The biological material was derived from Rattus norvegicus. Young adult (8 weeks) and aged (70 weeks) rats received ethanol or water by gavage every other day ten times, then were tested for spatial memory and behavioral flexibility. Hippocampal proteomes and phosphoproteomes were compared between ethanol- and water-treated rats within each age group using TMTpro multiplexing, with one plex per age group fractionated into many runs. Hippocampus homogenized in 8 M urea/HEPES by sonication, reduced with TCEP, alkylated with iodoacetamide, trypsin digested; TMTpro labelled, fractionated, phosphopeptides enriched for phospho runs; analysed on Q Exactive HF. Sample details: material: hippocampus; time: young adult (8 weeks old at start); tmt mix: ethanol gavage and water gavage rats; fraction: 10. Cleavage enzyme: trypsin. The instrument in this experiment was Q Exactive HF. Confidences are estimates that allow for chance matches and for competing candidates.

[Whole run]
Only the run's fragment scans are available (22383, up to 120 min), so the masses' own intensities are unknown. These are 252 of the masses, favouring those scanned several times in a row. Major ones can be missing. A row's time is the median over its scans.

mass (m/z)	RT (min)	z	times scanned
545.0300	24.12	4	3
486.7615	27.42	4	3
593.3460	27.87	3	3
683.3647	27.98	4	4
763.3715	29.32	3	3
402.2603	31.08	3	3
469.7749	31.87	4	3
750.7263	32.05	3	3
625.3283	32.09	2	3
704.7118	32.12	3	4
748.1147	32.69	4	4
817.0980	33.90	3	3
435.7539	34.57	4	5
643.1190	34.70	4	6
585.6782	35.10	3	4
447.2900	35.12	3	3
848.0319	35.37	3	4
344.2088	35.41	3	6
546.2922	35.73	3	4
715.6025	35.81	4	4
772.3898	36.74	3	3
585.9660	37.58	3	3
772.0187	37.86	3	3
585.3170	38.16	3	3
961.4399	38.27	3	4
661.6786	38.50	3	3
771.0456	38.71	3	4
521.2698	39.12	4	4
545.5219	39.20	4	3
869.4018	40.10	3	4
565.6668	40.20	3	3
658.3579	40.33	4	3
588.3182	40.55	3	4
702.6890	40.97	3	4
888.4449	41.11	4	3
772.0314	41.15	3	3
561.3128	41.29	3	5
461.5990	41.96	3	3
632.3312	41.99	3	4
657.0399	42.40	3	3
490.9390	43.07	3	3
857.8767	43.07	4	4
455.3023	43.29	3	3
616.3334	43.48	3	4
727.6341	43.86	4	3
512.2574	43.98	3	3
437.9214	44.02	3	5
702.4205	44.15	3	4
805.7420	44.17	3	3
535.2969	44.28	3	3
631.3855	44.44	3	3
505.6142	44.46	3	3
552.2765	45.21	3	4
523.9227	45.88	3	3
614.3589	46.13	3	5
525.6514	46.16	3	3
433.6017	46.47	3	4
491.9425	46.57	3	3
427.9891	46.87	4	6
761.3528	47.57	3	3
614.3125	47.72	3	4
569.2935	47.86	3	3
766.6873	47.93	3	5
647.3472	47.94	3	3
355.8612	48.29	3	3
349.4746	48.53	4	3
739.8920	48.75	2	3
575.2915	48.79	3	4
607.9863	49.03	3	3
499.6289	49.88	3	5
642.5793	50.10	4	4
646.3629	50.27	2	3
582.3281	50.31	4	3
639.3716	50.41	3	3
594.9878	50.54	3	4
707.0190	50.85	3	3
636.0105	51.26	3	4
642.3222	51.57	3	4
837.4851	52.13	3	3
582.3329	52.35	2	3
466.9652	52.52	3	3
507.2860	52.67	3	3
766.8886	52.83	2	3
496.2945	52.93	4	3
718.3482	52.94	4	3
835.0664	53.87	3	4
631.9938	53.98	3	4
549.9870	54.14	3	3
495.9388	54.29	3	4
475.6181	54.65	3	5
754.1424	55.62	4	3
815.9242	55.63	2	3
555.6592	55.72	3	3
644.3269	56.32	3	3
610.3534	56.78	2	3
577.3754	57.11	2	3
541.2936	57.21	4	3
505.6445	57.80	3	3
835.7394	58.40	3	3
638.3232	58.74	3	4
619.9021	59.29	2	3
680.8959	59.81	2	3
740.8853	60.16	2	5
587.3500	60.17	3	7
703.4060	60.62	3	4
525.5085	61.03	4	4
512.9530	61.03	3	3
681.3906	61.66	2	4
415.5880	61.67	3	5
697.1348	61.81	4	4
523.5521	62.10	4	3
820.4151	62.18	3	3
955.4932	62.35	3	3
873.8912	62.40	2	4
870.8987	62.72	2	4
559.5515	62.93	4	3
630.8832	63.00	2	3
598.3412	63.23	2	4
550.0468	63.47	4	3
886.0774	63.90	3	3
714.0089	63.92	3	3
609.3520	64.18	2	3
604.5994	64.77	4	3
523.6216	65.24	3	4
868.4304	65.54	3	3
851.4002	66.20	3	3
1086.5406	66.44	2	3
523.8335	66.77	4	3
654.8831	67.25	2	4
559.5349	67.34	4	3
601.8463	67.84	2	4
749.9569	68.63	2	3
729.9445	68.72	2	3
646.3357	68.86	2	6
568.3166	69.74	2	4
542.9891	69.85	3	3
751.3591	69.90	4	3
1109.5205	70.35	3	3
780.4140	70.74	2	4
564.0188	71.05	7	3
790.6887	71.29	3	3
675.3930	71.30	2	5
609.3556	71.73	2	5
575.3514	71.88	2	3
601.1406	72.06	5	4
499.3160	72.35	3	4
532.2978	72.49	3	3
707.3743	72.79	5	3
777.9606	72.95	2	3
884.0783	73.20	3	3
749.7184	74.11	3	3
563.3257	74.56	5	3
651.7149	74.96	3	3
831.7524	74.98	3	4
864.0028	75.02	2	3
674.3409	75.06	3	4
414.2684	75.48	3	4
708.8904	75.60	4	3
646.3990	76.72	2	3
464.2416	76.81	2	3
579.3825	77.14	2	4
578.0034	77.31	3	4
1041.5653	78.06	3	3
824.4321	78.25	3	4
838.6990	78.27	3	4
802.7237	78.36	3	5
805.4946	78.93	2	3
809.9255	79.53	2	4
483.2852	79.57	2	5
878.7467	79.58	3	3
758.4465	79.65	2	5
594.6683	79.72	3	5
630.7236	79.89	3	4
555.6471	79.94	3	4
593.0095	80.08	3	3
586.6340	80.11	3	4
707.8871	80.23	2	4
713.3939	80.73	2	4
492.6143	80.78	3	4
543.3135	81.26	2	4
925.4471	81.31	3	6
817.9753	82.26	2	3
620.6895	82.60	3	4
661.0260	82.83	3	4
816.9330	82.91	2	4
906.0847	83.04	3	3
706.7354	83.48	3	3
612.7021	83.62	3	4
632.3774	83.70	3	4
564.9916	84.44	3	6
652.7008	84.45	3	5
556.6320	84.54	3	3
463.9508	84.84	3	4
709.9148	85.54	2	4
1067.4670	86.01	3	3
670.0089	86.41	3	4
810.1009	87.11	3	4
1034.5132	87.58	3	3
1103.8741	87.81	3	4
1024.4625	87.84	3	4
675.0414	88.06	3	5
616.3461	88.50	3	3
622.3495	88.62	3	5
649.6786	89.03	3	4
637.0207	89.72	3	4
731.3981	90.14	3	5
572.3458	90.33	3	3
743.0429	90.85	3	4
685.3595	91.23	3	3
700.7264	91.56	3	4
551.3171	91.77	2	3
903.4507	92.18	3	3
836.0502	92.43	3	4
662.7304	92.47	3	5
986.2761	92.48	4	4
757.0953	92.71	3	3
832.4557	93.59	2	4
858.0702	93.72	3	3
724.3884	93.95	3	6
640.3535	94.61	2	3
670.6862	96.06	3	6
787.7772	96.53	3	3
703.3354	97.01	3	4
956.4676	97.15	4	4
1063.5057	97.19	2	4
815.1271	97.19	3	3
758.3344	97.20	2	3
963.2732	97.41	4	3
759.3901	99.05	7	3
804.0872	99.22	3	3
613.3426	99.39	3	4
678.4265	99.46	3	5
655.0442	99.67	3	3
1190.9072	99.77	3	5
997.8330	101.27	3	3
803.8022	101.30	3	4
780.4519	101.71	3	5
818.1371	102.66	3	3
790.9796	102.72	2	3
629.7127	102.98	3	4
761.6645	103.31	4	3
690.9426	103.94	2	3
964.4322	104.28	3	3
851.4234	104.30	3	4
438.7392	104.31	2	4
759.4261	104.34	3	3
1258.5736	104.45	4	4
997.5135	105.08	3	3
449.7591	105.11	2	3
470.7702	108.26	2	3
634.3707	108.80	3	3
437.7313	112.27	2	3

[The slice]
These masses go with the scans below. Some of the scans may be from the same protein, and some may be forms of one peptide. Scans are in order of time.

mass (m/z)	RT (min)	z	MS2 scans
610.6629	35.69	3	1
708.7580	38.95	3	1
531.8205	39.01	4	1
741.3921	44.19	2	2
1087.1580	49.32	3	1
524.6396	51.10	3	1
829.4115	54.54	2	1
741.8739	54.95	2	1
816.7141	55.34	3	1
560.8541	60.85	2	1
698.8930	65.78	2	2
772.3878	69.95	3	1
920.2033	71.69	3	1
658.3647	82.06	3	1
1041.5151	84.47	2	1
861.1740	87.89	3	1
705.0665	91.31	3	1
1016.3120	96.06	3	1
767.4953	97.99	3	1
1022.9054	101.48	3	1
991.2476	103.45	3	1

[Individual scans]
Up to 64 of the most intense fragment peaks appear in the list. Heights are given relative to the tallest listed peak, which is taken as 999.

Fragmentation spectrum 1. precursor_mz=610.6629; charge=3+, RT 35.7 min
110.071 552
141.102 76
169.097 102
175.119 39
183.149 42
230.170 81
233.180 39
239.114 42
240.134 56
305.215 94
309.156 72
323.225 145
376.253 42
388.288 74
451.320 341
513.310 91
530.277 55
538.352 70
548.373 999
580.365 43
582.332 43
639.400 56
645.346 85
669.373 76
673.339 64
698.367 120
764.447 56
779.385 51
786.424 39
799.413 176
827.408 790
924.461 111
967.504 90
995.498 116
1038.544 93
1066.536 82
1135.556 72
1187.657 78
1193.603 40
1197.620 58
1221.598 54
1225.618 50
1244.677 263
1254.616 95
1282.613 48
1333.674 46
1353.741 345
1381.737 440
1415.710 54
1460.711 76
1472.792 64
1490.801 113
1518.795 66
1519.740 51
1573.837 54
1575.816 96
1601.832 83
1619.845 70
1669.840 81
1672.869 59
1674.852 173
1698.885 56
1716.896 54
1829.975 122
Proposed sequence: MLREPAEPAASEPK[TMTpro]
How sure: 99%
From: PDZ and LIM domain protein 4 (Pdlim4, P36202)
Peak identities: internal PAA (240.134); whole tag (305.215); y1 (451.320); b4 (530.277); y2 (548.373); b6 (698.367); y4 (764.447); a7 (799.413); b7 (827.408); b8 (924.461); a9 (967.504); b9 (995.498); a10 (1038.544); b10 (1066.536); b11-H2O (1135.556); a12 (1254.616); b12 (1282.613); parent (1829.975)

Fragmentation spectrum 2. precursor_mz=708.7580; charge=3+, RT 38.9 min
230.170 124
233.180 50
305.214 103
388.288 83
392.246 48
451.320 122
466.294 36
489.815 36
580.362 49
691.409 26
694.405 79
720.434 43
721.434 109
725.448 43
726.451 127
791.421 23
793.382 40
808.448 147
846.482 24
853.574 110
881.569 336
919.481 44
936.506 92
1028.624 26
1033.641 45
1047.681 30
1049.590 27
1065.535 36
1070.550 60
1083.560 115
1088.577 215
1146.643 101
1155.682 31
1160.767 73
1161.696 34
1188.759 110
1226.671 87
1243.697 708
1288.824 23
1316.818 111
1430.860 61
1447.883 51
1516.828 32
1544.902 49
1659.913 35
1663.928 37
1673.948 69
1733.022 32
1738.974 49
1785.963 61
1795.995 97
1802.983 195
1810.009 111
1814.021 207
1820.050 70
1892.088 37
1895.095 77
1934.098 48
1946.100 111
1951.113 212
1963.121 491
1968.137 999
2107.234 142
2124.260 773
Proposed sequence: [TMTpro]-SGK[TMTpro]PPLQNNEK[TMTpro]
How sure: 99%
From: ATP-binding cassette sub-family D member 3 (Abcd3, P16970)
Peak identities: whole tag (305.214); b1 (392.246); y1 (451.320); b4 2+ (489.815); y2 (580.362); y3 (694.405); y4-NH3 (791.421); y4 (808.448); a3 (853.574); b3 (881.569); y5-NH3 (919.481); y5 (936.506); y6 (1049.590); y7 (1146.643); a6 (1160.767); b6 (1188.759); y8-NH3 (1226.671); y8 (1243.697); a7 (1288.824); b7 (1316.818); b8 (1430.860); b9 (1544.902); b10 (1673.948); y10 (1733.022); parent (2124.260)

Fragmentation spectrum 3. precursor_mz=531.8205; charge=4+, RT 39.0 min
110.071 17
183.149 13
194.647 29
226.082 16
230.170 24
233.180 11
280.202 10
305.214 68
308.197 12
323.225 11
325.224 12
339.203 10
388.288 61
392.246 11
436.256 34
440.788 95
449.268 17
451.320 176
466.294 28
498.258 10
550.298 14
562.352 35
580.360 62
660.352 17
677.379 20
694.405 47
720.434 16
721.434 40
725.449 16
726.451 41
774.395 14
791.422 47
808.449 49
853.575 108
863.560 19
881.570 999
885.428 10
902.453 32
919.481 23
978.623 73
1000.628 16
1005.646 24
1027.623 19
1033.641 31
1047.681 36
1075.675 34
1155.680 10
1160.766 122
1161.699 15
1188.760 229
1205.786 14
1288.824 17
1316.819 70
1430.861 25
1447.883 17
Same neutral mass as scan 2, in a different charge state and at about the same time. Recurring here: scan 2's b3, b6, b7, b8, y1, y2, y3 and y4.
Proposed sequence: [TMTpro]-SGK[TMTpro]PPLQNNEK[TMTpro]
How sure: 99%
From: ATP-binding cassette sub-family D member 3 (Abcd3, P16970)
Peak identities: whole tag (305.214); internal PPL (308.197); internal PLQ (339.203); b1 (392.246); internal PPLQ (436.256); b2 (449.268); y1 (451.320); internal PPLQN (550.298); y2-H2O (562.352); y2 (580.360); y3-NH3 (677.379); y3 (694.405); y4-NH3 (791.422); y4 (808.449); a3 (853.575); b3-H2O (863.560); b3 (881.570); y5-NH3 (919.481); b4 (978.623); a5 (1047.681); b5 (1075.675); a6 (1160.766); b6 (1188.760); a7 (1288.824); b7 (1316.819); b8 (1430.861)

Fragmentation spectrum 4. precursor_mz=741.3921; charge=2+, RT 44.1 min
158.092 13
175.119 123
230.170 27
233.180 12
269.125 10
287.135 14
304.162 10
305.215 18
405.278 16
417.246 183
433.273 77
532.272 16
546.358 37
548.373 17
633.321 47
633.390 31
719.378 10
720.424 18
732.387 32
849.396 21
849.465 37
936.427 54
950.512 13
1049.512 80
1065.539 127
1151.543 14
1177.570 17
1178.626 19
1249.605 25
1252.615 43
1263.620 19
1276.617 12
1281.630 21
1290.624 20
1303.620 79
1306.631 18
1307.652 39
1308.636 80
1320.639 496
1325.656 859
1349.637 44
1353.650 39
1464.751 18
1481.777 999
Proposed sequence: [TMTpro]-QLSSETDLER
How sure: 99%
From: Wolframin ER transmembrane glycoprotein (Wfs1, E9PT53)
Peak identities: y1-NH3 (158.092); y1 (175.119); y2-NH3 (287.135); y2 (304.162); whole tag (305.215); a1 (405.278); y3 (417.246); b1 (433.273); y4 (532.272); b2 (546.358); y5 (633.321); b3 (633.390); b4 (720.424); parent-H2O 2+ (732.387); y7 (849.396); b5 (849.465); y8 (936.427); b6 (950.512); y9 (1049.512); b7 (1065.539); b8 (1178.626); parent (1481.777)

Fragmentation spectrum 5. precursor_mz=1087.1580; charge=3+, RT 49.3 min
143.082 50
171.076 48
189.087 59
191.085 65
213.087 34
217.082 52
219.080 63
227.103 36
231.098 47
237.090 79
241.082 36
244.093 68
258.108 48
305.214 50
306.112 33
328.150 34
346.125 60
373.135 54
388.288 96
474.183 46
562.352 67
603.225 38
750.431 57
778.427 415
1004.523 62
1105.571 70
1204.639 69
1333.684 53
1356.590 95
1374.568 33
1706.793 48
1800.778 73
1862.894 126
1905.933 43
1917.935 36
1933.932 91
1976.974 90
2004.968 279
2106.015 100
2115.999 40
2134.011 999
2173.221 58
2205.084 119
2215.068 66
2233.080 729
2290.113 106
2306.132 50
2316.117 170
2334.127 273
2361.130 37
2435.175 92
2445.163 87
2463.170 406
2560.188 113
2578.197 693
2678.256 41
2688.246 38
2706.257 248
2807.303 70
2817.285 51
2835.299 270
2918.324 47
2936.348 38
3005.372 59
Proposed sequence: SEEK[TMTpro]PETVEEEDRAAEVTEDQETSMS
How sure: 99%
From: Caytaxin (Atcay, Q1M168)
Peak identities: internal AA (143.082); a2 (189.087); internal ET-H2O (213.087); b2 (217.082); y2-H2O (219.080); internal PE (227.103); internal ET (231.098); y2 (237.090); internal DQ (244.093); internal QE (258.108); whole tag (305.214); y3-H2O (306.112); internal PET (328.150); b3 (346.125); internal EDQ (373.135); internal TEDQ (474.183); internal EK[TMTpro] (562.352); a4 (750.431); b4 (778.427); b6 (1004.523); b7 (1105.571); b8 (1204.639); b9 (1333.684); b12 (1706.793); b13 (1862.894); a14 (1905.933); b14 (1933.932); a15 (1976.974); b15 (2004.968); a16 (2106.015); b16-H2O (2115.999); b16 (2134.011); a17 (2205.084); b17-H2O (2215.068); b17 (2233.080); a18 (2306.132); b18-H2O (2316.117); b18 (2334.127); a19 (2435.175); b19-H2O (2445.163); b19 (2463.170); b20-H2O (2560.188); b20 (2578.197); a21 (2678.256); b21-H2O (2688.246); b21 (2706.257); a22 (2807.303); b22-H2O (2817.285); b22 (2835.299); b23-H2O (2918.324); b23 (2936.348); b24-H2O (3005.372)

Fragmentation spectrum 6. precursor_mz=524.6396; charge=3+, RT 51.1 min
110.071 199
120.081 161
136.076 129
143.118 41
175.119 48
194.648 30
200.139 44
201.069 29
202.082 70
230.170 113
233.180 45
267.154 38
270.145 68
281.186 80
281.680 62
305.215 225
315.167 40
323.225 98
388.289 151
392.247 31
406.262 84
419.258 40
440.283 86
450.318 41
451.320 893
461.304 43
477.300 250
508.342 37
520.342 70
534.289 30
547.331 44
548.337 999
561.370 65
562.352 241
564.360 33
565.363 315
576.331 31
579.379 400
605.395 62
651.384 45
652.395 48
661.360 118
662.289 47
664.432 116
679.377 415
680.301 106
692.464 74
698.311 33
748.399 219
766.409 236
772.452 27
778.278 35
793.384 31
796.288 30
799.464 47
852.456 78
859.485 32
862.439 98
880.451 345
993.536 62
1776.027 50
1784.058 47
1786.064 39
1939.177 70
Proposed sequence: [TMTpro]-TAAMSNLQK[TMTpro]
How sure: 99%
From: Fibroblast growth factor receptor substrate 2 (Frs2, A0A8I6A9E6)
Peak identities: internal SN (202.082); y2-NH3 2+ (281.680); whole tag (305.215); internal SNL (315.167); b1 (406.262); y1 (451.320); b2 (477.300); a3 (520.342); b3 (548.337); y2-H2O (561.370); y2-NH3 (562.352); y2 (579.379); a4 (651.384); b4 (679.377); y3 (692.464); b5-H2O (748.399); b5 (766.409); a6 (852.456); b6-H2O (862.439); b6 (880.451); b7 (993.536)

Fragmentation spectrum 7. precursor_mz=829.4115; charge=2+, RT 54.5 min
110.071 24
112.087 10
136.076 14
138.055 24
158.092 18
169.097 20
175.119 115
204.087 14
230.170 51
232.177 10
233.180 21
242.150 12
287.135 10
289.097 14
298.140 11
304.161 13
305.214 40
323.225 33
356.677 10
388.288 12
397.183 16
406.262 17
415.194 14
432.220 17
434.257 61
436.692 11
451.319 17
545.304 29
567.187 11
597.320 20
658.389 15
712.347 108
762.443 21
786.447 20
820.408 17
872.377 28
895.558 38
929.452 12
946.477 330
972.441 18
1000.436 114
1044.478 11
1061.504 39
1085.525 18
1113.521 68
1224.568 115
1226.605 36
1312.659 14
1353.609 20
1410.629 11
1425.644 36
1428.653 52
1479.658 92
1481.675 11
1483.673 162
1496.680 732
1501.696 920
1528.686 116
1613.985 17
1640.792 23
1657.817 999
Proposed sequence: [TMTpro]-EYDC[Carbamidomethyl]QILQER
How sure: 99%
From: Janus kinase and microtubule interacting protein 2 (Jakmip2, A0A0G2JT21)
Peak identities: imm. R-NH3 (112.087); imm. Y (136.076); y1-NH3 (158.092); y1 (175.119); y2-NH3 (287.135); y2 (304.161); whole tag (305.214); a1 (406.262); y3-NH3 (415.194); y3 (432.220); b1 (434.257); y4 (545.304); internal YDC[Carbamidomethyl]Q (567.187); b2 (597.320); y5 (658.389); b3 (712.347); y6 (786.447); parent-H2O 2+ (820.408); b4 (872.377); y7-NH3 (929.452); y7 (946.477); a5 (972.441); b5 (1000.436); y8-NH3 (1044.478); y8 (1061.504); a6 (1085.525); b6 (1113.521); y9 (1224.568); b7 (1226.605); parent (1657.817)

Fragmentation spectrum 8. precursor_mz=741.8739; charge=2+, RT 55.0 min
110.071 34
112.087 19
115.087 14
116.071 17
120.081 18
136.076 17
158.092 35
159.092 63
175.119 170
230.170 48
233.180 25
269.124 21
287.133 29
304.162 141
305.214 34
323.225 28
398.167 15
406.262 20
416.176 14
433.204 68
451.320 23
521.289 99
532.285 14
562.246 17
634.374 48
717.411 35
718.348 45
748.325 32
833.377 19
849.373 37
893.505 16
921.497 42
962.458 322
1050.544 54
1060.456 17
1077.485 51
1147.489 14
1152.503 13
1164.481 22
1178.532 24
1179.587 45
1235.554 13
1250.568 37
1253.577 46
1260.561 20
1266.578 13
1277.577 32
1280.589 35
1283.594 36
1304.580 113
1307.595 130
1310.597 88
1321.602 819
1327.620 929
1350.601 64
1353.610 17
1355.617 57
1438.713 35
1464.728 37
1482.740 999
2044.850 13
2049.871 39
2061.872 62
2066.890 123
Proposed sequence: [TMTpro]-TDLTWEEER
How sure: 99%
From: Small ribosomal subunit protein mS27 (Mrps27, D4A3E8)
Peak identities: imm. R-NH3 (112.087); y1-NH3 (158.092); imm. W (159.092); y1 (175.119); y2-NH3 (287.133); y2 (304.162); whole tag (305.214); b1 (406.262); y3-NH3 (416.176); y3 (433.204); b2 (521.289); y4 (562.246); b3 (634.374); b4-H2O (717.411); y5 (748.325); y6 (849.373); a5 (893.505); b5 (921.497); y7 (962.458); b6 (1050.544); y8-NH3 (1060.456); y8 (1077.485); b7 (1179.587); parent (1482.740)

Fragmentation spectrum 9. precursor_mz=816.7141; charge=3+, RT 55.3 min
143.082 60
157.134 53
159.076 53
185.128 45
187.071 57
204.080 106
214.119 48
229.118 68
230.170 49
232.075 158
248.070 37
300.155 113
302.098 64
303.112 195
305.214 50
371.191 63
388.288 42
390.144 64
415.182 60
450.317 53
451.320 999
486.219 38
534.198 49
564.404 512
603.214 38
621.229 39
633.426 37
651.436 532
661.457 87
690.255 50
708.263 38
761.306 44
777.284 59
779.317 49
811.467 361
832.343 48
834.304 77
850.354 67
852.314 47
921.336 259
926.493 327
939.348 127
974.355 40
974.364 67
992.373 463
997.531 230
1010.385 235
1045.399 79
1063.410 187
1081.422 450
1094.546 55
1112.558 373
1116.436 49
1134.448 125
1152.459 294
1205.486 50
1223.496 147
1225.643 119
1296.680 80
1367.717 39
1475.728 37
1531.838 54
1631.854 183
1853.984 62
Proposed sequence: C[Carbamidomethyl]AASGSSSSGSAAAALDADC[Carbamidomethyl]SLK[TMTpro]
How sure: 99%
From: Lysophosphatidylserine lipase ABHD12 (Abhd12, Q6AYT7)
Peak identities: internal AA (143.082); internal AL-CO (157.134); internal AS (159.076); internal AL (185.128); internal DA (187.071); a2 (204.080); internal AAA (214.119); internal LD (229.118); b2 (232.075); internal C[Carbamidomethyl]S (248.070); internal ALD (300.155); internal DAD (302.098); b3 (303.112); whole tag (305.214); internal AALD (371.191); b4 (390.144); internal LDAD (415.182); y1 (451.320); b6 (534.198); y2 (564.404); b7-H2O (603.214); b7 (621.229); y3-H2O (633.426); y3 (651.436); b8-H2O (690.255); b8 (708.263); b9-H2O (777.284); y4 (811.467); b10-H2O (834.304); b10 (852.314); b11-H2O (921.336); y5 (926.493); b11 (939.348); b12-H2O (992.373); y6 (997.531); b12 (1010.385); b13-H2O (1063.410); b13 (1081.422); y7-H2O (1094.546); y7 (1112.558); b14-H2O (1134.448); b14 (1152.459); b15-H2O (1205.486); b15 (1223.496); y8 (1225.643); y9 (1296.680); y10 (1367.717)

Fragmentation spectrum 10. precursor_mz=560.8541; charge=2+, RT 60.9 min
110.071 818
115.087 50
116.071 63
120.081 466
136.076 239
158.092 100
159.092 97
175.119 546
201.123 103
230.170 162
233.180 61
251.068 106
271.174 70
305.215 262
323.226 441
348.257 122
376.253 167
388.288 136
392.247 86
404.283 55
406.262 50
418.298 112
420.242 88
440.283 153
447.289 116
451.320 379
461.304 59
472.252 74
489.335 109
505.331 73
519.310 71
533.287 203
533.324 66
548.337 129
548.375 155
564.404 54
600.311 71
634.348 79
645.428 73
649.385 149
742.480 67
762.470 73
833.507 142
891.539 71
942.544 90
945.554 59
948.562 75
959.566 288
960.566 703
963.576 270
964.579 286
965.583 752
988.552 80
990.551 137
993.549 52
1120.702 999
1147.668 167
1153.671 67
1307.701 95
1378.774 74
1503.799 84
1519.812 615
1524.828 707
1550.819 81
Proposed sequence: [TMTpro]-SIGSIALR
How sure: 70%
Other contenders: [TMTpro]-SLGSLALR [10%]
From: GPI inositol-deacylase (Pgap1, Q765A7), if the peptide is right
Peak identities, assuming the first: y1-NH3 (158.092); y1 (175.119); y2-NH3 (271.174); whole tag (305.215); b1 (392.247); b2 (505.331); b4 (649.385); b5 (762.470); b6 (833.507); parent (1120.702)

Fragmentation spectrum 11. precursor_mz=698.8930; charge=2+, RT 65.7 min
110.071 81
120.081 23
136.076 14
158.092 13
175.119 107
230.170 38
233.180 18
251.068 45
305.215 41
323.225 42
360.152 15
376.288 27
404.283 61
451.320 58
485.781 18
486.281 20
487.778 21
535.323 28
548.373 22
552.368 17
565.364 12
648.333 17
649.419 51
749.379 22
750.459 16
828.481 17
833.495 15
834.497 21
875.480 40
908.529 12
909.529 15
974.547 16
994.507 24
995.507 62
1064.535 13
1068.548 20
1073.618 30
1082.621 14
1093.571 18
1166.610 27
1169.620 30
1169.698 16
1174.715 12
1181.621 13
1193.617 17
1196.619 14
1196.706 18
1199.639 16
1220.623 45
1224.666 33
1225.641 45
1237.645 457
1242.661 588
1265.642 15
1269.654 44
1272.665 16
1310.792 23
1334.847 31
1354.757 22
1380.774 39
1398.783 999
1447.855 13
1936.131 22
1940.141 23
Proposed sequence: [TMTpro]-VMLTGTLSDR
How sure: 90%
From: 85/88 kDa calcium-independent phospholipase A2 (Pla2g6, P97570)
Peak identities: y1-NH3 (158.092); y1 (175.119); whole tag (305.215); y3-NH3 (360.152); a1 (376.288); b1 (404.283); b2 (535.323); y6 (648.333); y7 (749.379)

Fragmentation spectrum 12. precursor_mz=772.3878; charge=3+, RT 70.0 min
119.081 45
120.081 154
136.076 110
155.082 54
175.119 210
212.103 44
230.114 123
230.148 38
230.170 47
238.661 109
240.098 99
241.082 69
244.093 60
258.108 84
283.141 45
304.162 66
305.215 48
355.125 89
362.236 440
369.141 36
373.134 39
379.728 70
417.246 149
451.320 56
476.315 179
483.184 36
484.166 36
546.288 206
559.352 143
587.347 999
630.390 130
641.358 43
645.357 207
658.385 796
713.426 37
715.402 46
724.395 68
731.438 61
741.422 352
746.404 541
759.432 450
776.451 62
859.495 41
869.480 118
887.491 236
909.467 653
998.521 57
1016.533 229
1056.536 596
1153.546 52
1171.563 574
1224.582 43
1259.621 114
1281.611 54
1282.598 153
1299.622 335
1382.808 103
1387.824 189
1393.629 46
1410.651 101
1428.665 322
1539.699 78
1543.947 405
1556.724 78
Proposed sequence: [TMTpro]-GPQATQEQDFYTVELER
How sure: 99%
From: Membrane-associated guanylate kinase, WW and PDZ domain-containing protein 1 (Magi1, Q4L1J4)
Peak identities: imm. F (120.081); imm. Y (136.076); y1 (175.119); internal TQ-H2O (212.103); internal TQ (230.114); internal QE-H2O (240.098); internal QD (244.093); internal QE (258.108); y2 (304.162); whole tag (305.215); internal EQD-H2O (355.125); b1 (362.236); internal EQD (373.134); y3 (417.246); y4 (546.288); a3 (559.352); b3 (587.347); a4 (630.390); b4-NH3 (641.358); y5 (645.357); b4 (658.385); a5 (731.438); b5-H2O (741.422); y6 (746.404); b5 (759.432); a6 (859.495); b6-H2O (869.480); b6 (887.491); y7 (909.467); b7-H2O (998.521); b7 (1016.533); y8 (1056.536); y9-H2O (1153.546); y9 (1171.563); b9 (1259.621); y10-H2O (1281.611); y10-NH3 (1282.598); y10 (1299.622); y11-H2O (1410.651); y11 (1428.665); y12-NH3 (1539.699); y12 (1556.724)

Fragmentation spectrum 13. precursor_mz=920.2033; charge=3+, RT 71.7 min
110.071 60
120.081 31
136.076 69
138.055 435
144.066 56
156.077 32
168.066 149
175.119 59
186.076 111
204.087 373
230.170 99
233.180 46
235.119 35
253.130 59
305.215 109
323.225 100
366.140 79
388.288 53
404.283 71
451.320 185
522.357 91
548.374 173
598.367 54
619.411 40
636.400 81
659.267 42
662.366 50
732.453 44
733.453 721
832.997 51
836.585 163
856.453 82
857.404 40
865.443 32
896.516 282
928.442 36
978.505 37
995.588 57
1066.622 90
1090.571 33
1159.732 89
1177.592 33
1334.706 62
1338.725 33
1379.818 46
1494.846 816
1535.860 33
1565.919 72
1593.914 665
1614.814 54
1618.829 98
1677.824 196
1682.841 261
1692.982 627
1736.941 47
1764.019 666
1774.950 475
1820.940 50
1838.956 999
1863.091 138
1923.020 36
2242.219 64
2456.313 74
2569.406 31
Proposed sequence: [TMTpro]-VK[TMTpro]PPEGYDVVAVYPNAK[TMTpro]
How sure: 99%
From: PDZ and LIM domain protein 4 (Pdlim4, P36202)
Peak identities: imm. Y (136.076); whole tag (305.215); b1 (404.283); y1 (451.320); y2 (522.357); y3 (636.400); internal PPEGYD (659.267); y4 (733.453); b2 (836.585); y13-NH3 2+ (856.453); y5 (896.516); y6 (995.588); y7 (1066.622); b5 (1159.732); b7 (1379.818); b8 (1494.846); a9 (1565.919); b9 (1593.914); b10 (1692.982); b11 (1764.019); b12 (1863.091); y15 (1923.020)

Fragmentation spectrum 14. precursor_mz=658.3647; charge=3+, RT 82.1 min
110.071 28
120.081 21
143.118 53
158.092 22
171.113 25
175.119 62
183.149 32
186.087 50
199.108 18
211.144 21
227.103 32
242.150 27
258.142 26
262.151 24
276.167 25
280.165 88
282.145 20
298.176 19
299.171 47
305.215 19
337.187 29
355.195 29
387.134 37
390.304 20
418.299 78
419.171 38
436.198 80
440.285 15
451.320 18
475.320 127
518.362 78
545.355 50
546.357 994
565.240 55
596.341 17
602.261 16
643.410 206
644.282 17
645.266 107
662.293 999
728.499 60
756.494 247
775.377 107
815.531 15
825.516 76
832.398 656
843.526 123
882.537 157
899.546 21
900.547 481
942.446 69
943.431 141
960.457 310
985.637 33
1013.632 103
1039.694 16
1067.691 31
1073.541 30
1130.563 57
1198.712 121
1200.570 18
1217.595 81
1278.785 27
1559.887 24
Proposed sequence: [TMTpro]-LGAPLSGLQGLPEC[Carbamidomethyl]TR
How sure: 99%
From: PDZ and LIM domain protein 4 (Pdlim4, P36202)
Peak identities: internal GL-CO (143.118); y1-NH3 (158.092); internal GL (171.113); y1 (175.119); internal PL-CO (183.149); internal QG (186.087); internal PE-CO (199.108); internal PL (211.144); internal PE (227.103); internal LQ (242.150); y2 (276.167); internal PLS-H2O (280.165); internal PLS (298.176); internal GLQ (299.171); whole tag (305.215); internal PEC[Carbamidomethyl] (387.134); a1 (390.304); b1 (418.299); y3-NH3 (419.171); y3 (436.198); b2 (475.320); a3 (518.362); b3 (546.357); y4 (565.240); internal PLSGLQ (596.341); b4 (643.410); y5-H2O (644.282); y5-NH3 (645.266); y5 (662.293); a5 (728.499); b5 (756.494); y6 (775.377); a6 (815.531); b6-H2O (825.516); y7 (832.398); b6 (843.526); b7-H2O (882.537); b7 (900.547); y8-H2O (942.446); y8-NH3 (943.431); y8 (960.457); a8 (985.637); b8 (1013.632); y9 (1073.541); y10 (1130.563); b10 (1198.712); y11-NH3 (1200.570); y11 (1217.595)

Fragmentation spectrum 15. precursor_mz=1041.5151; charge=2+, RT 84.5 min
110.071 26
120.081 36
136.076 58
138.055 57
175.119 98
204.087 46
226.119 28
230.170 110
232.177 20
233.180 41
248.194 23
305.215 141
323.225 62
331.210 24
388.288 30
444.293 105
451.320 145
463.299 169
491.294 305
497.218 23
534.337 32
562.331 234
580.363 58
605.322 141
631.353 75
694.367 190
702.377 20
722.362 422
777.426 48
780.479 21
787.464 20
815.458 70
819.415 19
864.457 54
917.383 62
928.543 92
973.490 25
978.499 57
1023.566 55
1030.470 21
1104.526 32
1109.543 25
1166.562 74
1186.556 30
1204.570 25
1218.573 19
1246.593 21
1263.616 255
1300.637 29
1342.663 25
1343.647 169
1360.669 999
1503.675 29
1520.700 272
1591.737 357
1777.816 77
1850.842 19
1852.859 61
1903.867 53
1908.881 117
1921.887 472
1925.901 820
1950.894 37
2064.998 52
Proposed sequence: [TMTpro]-WAC[Carbamidomethyl]PPGMNSGFELGVR
How sure: 99%
From: protein-tyrosine-phosphatase (Ptprj, A0A0G2JXZ9)
Peak identities: imm. F (120.081); y1 (175.119); whole tag (305.215); y3 (331.210); y4 (444.293); a1 (463.299); b1 (491.294); internal PPGMN (497.218); a2 (534.337); b2 (562.331); a3 (694.367); b3 (722.362); y7 (777.426); b4 (819.415); y8 (864.457); b6 (973.490); y9 (978.499); b7 (1104.526); y10 (1109.543); y11 (1166.562); b8 (1218.573); y12-NH3 (1246.593); y12 (1263.616); y13-H2O (1342.663); y13-NH3 (1343.647); y13 (1360.669); y14-NH3 (1503.675); y14 (1520.700); y15 (1591.737)

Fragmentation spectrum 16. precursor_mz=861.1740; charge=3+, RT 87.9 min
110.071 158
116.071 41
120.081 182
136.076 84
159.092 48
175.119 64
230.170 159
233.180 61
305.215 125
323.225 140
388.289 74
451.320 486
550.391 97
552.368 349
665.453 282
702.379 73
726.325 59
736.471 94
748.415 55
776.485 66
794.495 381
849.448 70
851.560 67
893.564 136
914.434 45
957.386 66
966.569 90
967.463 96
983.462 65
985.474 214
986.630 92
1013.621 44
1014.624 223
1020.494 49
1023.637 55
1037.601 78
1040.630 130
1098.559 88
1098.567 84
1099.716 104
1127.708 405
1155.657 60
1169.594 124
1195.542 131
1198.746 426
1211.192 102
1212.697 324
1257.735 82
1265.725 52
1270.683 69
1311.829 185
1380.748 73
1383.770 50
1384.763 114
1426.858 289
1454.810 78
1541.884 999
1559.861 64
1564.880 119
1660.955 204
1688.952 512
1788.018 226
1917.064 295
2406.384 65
Proposed sequence: [TMTpro]-K[TMTpro]NYIALDDFVELTK[TMTpro]
How sure: 99%
From: Wolframin ER transmembrane glycoprotein (Wfs1, E9PT53)
Peak identities: imm. F (120.081); imm. Y (136.076); whole tag (305.215); y1 (451.320); y2 (552.368); y3 (665.453); y4-H2O (776.485); y4 (794.495); b2 (851.560); y5 (893.564); a3 (986.630); b3 (1014.624); y6 (1040.630); a4 (1099.716); b4 (1127.708); y7 (1155.657); b5 (1198.746); y8 (1270.683); b6 (1311.829); y9 (1383.770); b7 (1426.858); y10 (1454.810); b8 (1541.884); a9 (1660.955); b9 (1688.952); b10 (1788.018); b11 (1917.064)

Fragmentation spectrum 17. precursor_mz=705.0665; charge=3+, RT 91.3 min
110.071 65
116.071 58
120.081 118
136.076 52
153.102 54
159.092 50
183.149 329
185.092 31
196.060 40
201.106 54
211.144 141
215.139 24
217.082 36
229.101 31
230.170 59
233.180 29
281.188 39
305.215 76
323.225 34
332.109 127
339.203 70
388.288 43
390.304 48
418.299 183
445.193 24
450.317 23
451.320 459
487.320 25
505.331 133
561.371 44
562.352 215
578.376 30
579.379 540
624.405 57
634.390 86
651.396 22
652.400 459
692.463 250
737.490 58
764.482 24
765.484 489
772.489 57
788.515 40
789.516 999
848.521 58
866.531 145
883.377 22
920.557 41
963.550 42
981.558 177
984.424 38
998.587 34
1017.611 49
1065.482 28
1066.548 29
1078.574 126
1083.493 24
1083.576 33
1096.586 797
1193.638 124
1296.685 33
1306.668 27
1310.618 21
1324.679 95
Proposed sequence: [TMTpro]-ISFITDDPMPLQK[TMTpro]
How sure: 99%
From: Myotubularin related protein 10 (Mtmr10, G3V810)
Peak identities: imm. F (120.081); internal PL-CO (183.149); internal PM-CO (201.106); internal PL (211.144); internal IT (215.139); internal TD (217.082); internal PM (229.101); whole tag (305.215); internal TDD (332.109); internal PLQ (339.203); a1 (390.304); b1 (418.299); internal ITDD (445.193); y1 (451.320); b2-H2O (487.320); b2 (505.331); y2-H2O (561.371); y2-NH3 (562.352); y2 (579.379); a3 (624.405); b3-H2O (634.390); b3 (652.400); y3 (692.463); a4 (737.490); b4 (765.484); y4-NH3 (772.489); y4 (789.516); b5-H2O (848.521); b5 (866.531); y5 (920.557); b6-H2O (963.550); b6 (981.558); y6 (1017.611); b7-H2O (1078.574); b7 (1096.586); b8 (1193.638); a9 (1296.685); b9-H2O (1306.668); b9 (1324.679)

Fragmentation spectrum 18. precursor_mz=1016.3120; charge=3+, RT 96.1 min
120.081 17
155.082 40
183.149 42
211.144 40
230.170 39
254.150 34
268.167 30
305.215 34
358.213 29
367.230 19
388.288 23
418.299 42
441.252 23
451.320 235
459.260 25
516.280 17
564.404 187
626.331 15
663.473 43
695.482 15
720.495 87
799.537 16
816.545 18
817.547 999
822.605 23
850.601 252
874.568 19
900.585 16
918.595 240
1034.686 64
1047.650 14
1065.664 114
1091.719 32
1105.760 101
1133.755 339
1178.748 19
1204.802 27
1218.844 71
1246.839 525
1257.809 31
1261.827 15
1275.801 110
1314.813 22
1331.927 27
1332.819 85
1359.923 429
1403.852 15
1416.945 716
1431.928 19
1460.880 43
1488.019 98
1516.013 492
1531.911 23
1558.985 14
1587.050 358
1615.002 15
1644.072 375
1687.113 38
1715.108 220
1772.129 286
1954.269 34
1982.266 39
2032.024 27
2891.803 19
Proposed sequence: [TMTpro]-LK[TMTpro]PSVIIGVAGAGPLFTPGVIK[TMTpro]
How sure: 99%
From: Malic enzyme (Me2, A0A0G2K502)
Peak identities: imm. F (120.081); internal GP (155.082); internal PL-CO (183.149); internal PL (211.144); internal PGV (254.150); internal GPL (268.167); whole tag (305.215); internal PLF (358.213); b1 (418.299); y1 (451.320); internal PLFT (459.260); y2 (564.404); y3 (663.473); y4 (720.495); y5 (817.547); a2 (822.605); b2 (850.601); y6-H2O (900.585); y6 (918.595); b4 (1034.686); y7-H2O (1047.650); y7 (1065.664); a5 (1105.760); b5 (1133.755); y8 (1178.748); a6 (1218.844); b6 (1246.839); y9 (1275.801); y10-H2O (1314.813); a7 (1331.927); y10 (1332.819); b7 (1359.923); y11 (1403.852); b8 (1416.945); y12 (1460.880); a9 (1488.019); b9 (1516.013); y13 (1531.911); b10 (1587.050); b11 (1644.072); a12 (1687.113); b12 (1715.108); b13 (1772.129); a15 (1954.269); b15 (1982.266)

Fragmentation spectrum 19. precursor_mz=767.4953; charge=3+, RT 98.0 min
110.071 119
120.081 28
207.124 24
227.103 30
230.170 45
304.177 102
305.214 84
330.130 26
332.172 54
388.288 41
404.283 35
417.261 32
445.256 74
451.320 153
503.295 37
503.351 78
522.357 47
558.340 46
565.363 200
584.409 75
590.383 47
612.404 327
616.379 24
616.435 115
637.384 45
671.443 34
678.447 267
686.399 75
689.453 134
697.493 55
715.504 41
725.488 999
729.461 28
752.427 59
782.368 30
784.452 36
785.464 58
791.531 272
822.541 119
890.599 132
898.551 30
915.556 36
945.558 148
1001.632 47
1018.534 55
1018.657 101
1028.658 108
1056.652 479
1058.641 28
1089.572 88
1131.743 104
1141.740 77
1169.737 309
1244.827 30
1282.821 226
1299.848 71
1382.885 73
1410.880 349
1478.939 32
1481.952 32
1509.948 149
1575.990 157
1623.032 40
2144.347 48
Proposed sequence: [TMTpro]-PPILPPHLLQVILNK[TMTpro]
How sure: 99%
From: 5'-AMP-activated protein kinase subunit beta-2 (Prkab2, Q9QZH4) (or a close relative)
Peak identities: imm. H (110.071); whole tag (305.214); internal PPH (332.172); internal LPPH (445.256); y1 (451.320); internal PPHLL (558.340); y2 (565.363); a3 (584.409); b3 (612.404); y3 (678.447); internal PPHLLQ (686.399); a4 (697.493); b4 (725.488); y4 (791.531); b5 (822.541); y5 (890.599); y6-NH3 (1001.632); y6 (1018.657); a7 (1028.658); b7 (1056.652); y7 (1131.743); a8 (1141.740); b8 (1169.737); y8 (1244.827); b9 (1282.821); a10 (1382.885); b10 (1410.880); y10 (1478.939); a11 (1481.952); b11 (1509.948); y11 (1575.990); b12 (1623.032)

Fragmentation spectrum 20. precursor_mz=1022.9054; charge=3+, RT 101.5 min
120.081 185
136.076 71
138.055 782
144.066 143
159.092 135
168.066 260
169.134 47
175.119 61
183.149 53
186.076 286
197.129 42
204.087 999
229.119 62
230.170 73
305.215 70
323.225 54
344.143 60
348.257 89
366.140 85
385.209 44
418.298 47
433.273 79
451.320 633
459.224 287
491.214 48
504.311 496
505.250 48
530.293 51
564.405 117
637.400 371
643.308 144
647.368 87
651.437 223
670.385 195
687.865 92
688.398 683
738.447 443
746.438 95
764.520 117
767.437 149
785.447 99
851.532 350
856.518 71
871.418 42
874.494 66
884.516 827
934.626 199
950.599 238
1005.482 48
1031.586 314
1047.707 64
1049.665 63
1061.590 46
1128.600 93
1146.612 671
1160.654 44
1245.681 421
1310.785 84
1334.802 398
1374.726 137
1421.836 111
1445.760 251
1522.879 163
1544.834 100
Proposed sequence: [TMTpro]-GAAPSPVFDVEAVTSPTSVVLTWK[TMTpro]
How sure: 99%
From: protein-tyrosine-phosphatase (Ptprj, A0A0G2JXZ9)
Peak identities: imm. F (120.081); imm. W (159.092); internal PV-CO (169.134); internal PV (197.129); internal VE (229.119); whole tag (305.215); internal DVE (344.143); internal VTSP (385.209); b2 (433.273); y1 (451.320); internal PVFD (459.224); internal FDVE (491.214); b3 (504.311); y2 (637.400); internal PSPVFD (643.308); b5-H2O (670.385); b5 (688.398); y3 (738.447); b6-H2O (767.437); b6 (785.447); y4 (851.532); a7 (856.518); b7 (884.516); y5 (950.599); b8 (1031.586); y6 (1049.665); b9-H2O (1128.600); b9 (1146.612); b10 (1245.681); y9 (1334.802); b11 (1374.726); y10 (1421.836); b12 (1445.760); y11 (1522.879); b13 (1544.834)

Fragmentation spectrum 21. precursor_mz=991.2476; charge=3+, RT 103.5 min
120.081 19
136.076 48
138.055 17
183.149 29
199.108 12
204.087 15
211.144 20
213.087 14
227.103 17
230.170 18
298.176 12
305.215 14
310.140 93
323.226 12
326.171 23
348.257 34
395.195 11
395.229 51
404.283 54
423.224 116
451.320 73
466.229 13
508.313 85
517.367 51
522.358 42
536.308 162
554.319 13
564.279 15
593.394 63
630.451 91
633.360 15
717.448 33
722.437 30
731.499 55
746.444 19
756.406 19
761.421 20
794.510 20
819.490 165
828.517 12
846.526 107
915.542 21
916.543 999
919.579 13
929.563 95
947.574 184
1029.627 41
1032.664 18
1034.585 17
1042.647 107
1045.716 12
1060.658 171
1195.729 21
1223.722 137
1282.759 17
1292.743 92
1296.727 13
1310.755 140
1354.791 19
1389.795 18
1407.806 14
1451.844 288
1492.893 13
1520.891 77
Proposed sequence: [TMTpro]-VLLTDTLYSPLPPDLLPPEAAK[TMTpro]
How sure: 99%
From: Kinesin-like protein KIF1A (Kif1a, F1M4A4)
Peak identities: imm. Y (136.076); internal PL-CO (183.149); internal PE-CO (199.108); internal PL (211.144); internal PD (213.087); internal PE (227.103); internal SPL (298.176); whole tag (305.215); internal PPD (310.140); internal PDL (326.171); internal PPEA (395.195); internal SPLP (395.229); b1 (404.283); internal LPPD (423.224); y1 (451.320); internal PPEAA (466.229); b2 (517.367); y2 (522.358); internal PPDLL (536.308); y3 (593.394); b3 (630.451); internal PLPPDL (633.360); y4 (722.437); b4 (731.499); y5 (819.490); b5-H2O (828.517); b5 (846.526); y6 (916.543); a6 (919.579); b6-H2O (929.563); b6 (947.574); y7 (1029.627); a7 (1032.664); b7-H2O (1042.647); b7 (1060.658); a8 (1195.729); b8 (1223.722); a9 (1282.759); b9-H2O (1292.743); b9 (1310.755); y10 (1354.791); b10-H2O (1389.795); b10 (1407.806); y11 (1451.844); a11 (1492.893); b11 (1520.891)

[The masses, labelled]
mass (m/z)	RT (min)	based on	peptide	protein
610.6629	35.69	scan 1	MLREPAEPAASEPK[TMTpro]	Pdlim4
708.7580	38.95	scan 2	[TMTpro]-SGK[TMTpro]PPLQNNEK[TMTpro]	Abcd3
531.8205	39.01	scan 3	[TMTpro]-SGK[TMTpro]PPLQNNEK[TMTpro]	Abcd3
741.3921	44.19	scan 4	[TMTpro]-QLSSETDLER	Wfs1
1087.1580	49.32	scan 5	SEEK[TMTpro]PETVEEEDRAAEVTEDQETSMS	Atcay
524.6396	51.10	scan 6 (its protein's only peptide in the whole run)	[TMTpro]-TAAMSNLQK[TMTpro]	Frs2 (rests on one peptide)
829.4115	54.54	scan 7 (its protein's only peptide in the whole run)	[TMTpro]-EYDC[Carbamidomethyl]QILQER	Jakmip2 (rests on one peptide)
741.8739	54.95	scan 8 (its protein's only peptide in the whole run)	[TMTpro]-TDLTWEEER	Mrps27 (rests on one peptide)
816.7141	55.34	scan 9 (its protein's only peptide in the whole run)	C[Carbamidomethyl]AASGSSSSGSAAAALDADC[Carbamidomethyl]SLK[TMTpro]	Abhd12 (rests on one peptide)
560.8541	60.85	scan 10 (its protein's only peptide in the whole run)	[TMTpro]-SIGSIALR (uncertain)	Pgap1, if the peptide is right (rests on one peptide)
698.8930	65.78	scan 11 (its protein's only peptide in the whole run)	[TMTpro]-VMLTGTLSDR	Pla2g6 (rests on one peptide)
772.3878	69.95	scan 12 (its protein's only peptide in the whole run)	[TMTpro]-GPQATQEQDFYTVELER	Magi1 (rests on one peptide)
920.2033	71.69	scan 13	[TMTpro]-VK[TMTpro]PPEGYDVVAVYPNAK[TMTpro]	Pdlim4
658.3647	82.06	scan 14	[TMTpro]-LGAPLSGLQGLPEC[Carbamidomethyl]TR	Pdlim4
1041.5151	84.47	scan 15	[TMTpro]-WAC[Carbamidomethyl]PPGMNSGFELGVR	Ptprj
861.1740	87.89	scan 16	[TMTpro]-K[TMTpro]NYIALDDFVELTK[TMTpro]	Wfs1
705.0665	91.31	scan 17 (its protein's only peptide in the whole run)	[TMTpro]-ISFITDDPMPLQK[TMTpro]	Mtmr10 (rests on one peptide)
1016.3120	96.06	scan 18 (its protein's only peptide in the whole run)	[TMTpro]-LK[TMTpro]PSVIIGVAGAGPLFTPGVIK[TMTpro]	Me2 (rests on one peptide)
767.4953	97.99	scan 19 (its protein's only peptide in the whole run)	[TMTpro]-PPILPPHLLQVILNK[TMTpro]	Prkab2 (or a close relative) (rests on one peptide)
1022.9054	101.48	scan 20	[TMTpro]-GAAPSPVFDVEAVTSPTSVVLTWK[TMTpro]	Ptprj
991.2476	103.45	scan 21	[TMTpro]-VLLTDTLYSPLPPDLLPPEAAK[TMTpro]	Kif1a

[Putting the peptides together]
- Scans 1, 13 and 14: 3 peptides of PDZ and LIM domain protein 4 (Pdlim4, P36202). These scans cover residues 193-206, 242-257 and 310-326 of its 330 residues.
- Scans 4 and 16: 2 peptides of Wolframin ER transmembrane glycoprotein (Wfs1, E9PT53). These scans cover residues 219-228 and 293-306 of its 943 residues.
- Scans 15 and 20: 2 peptides of protein-tyrosine-phosphatase (Ptprj, A0A0G2JXZ9). These scans cover residues 149-172 and 756-771 of its 1353 residues.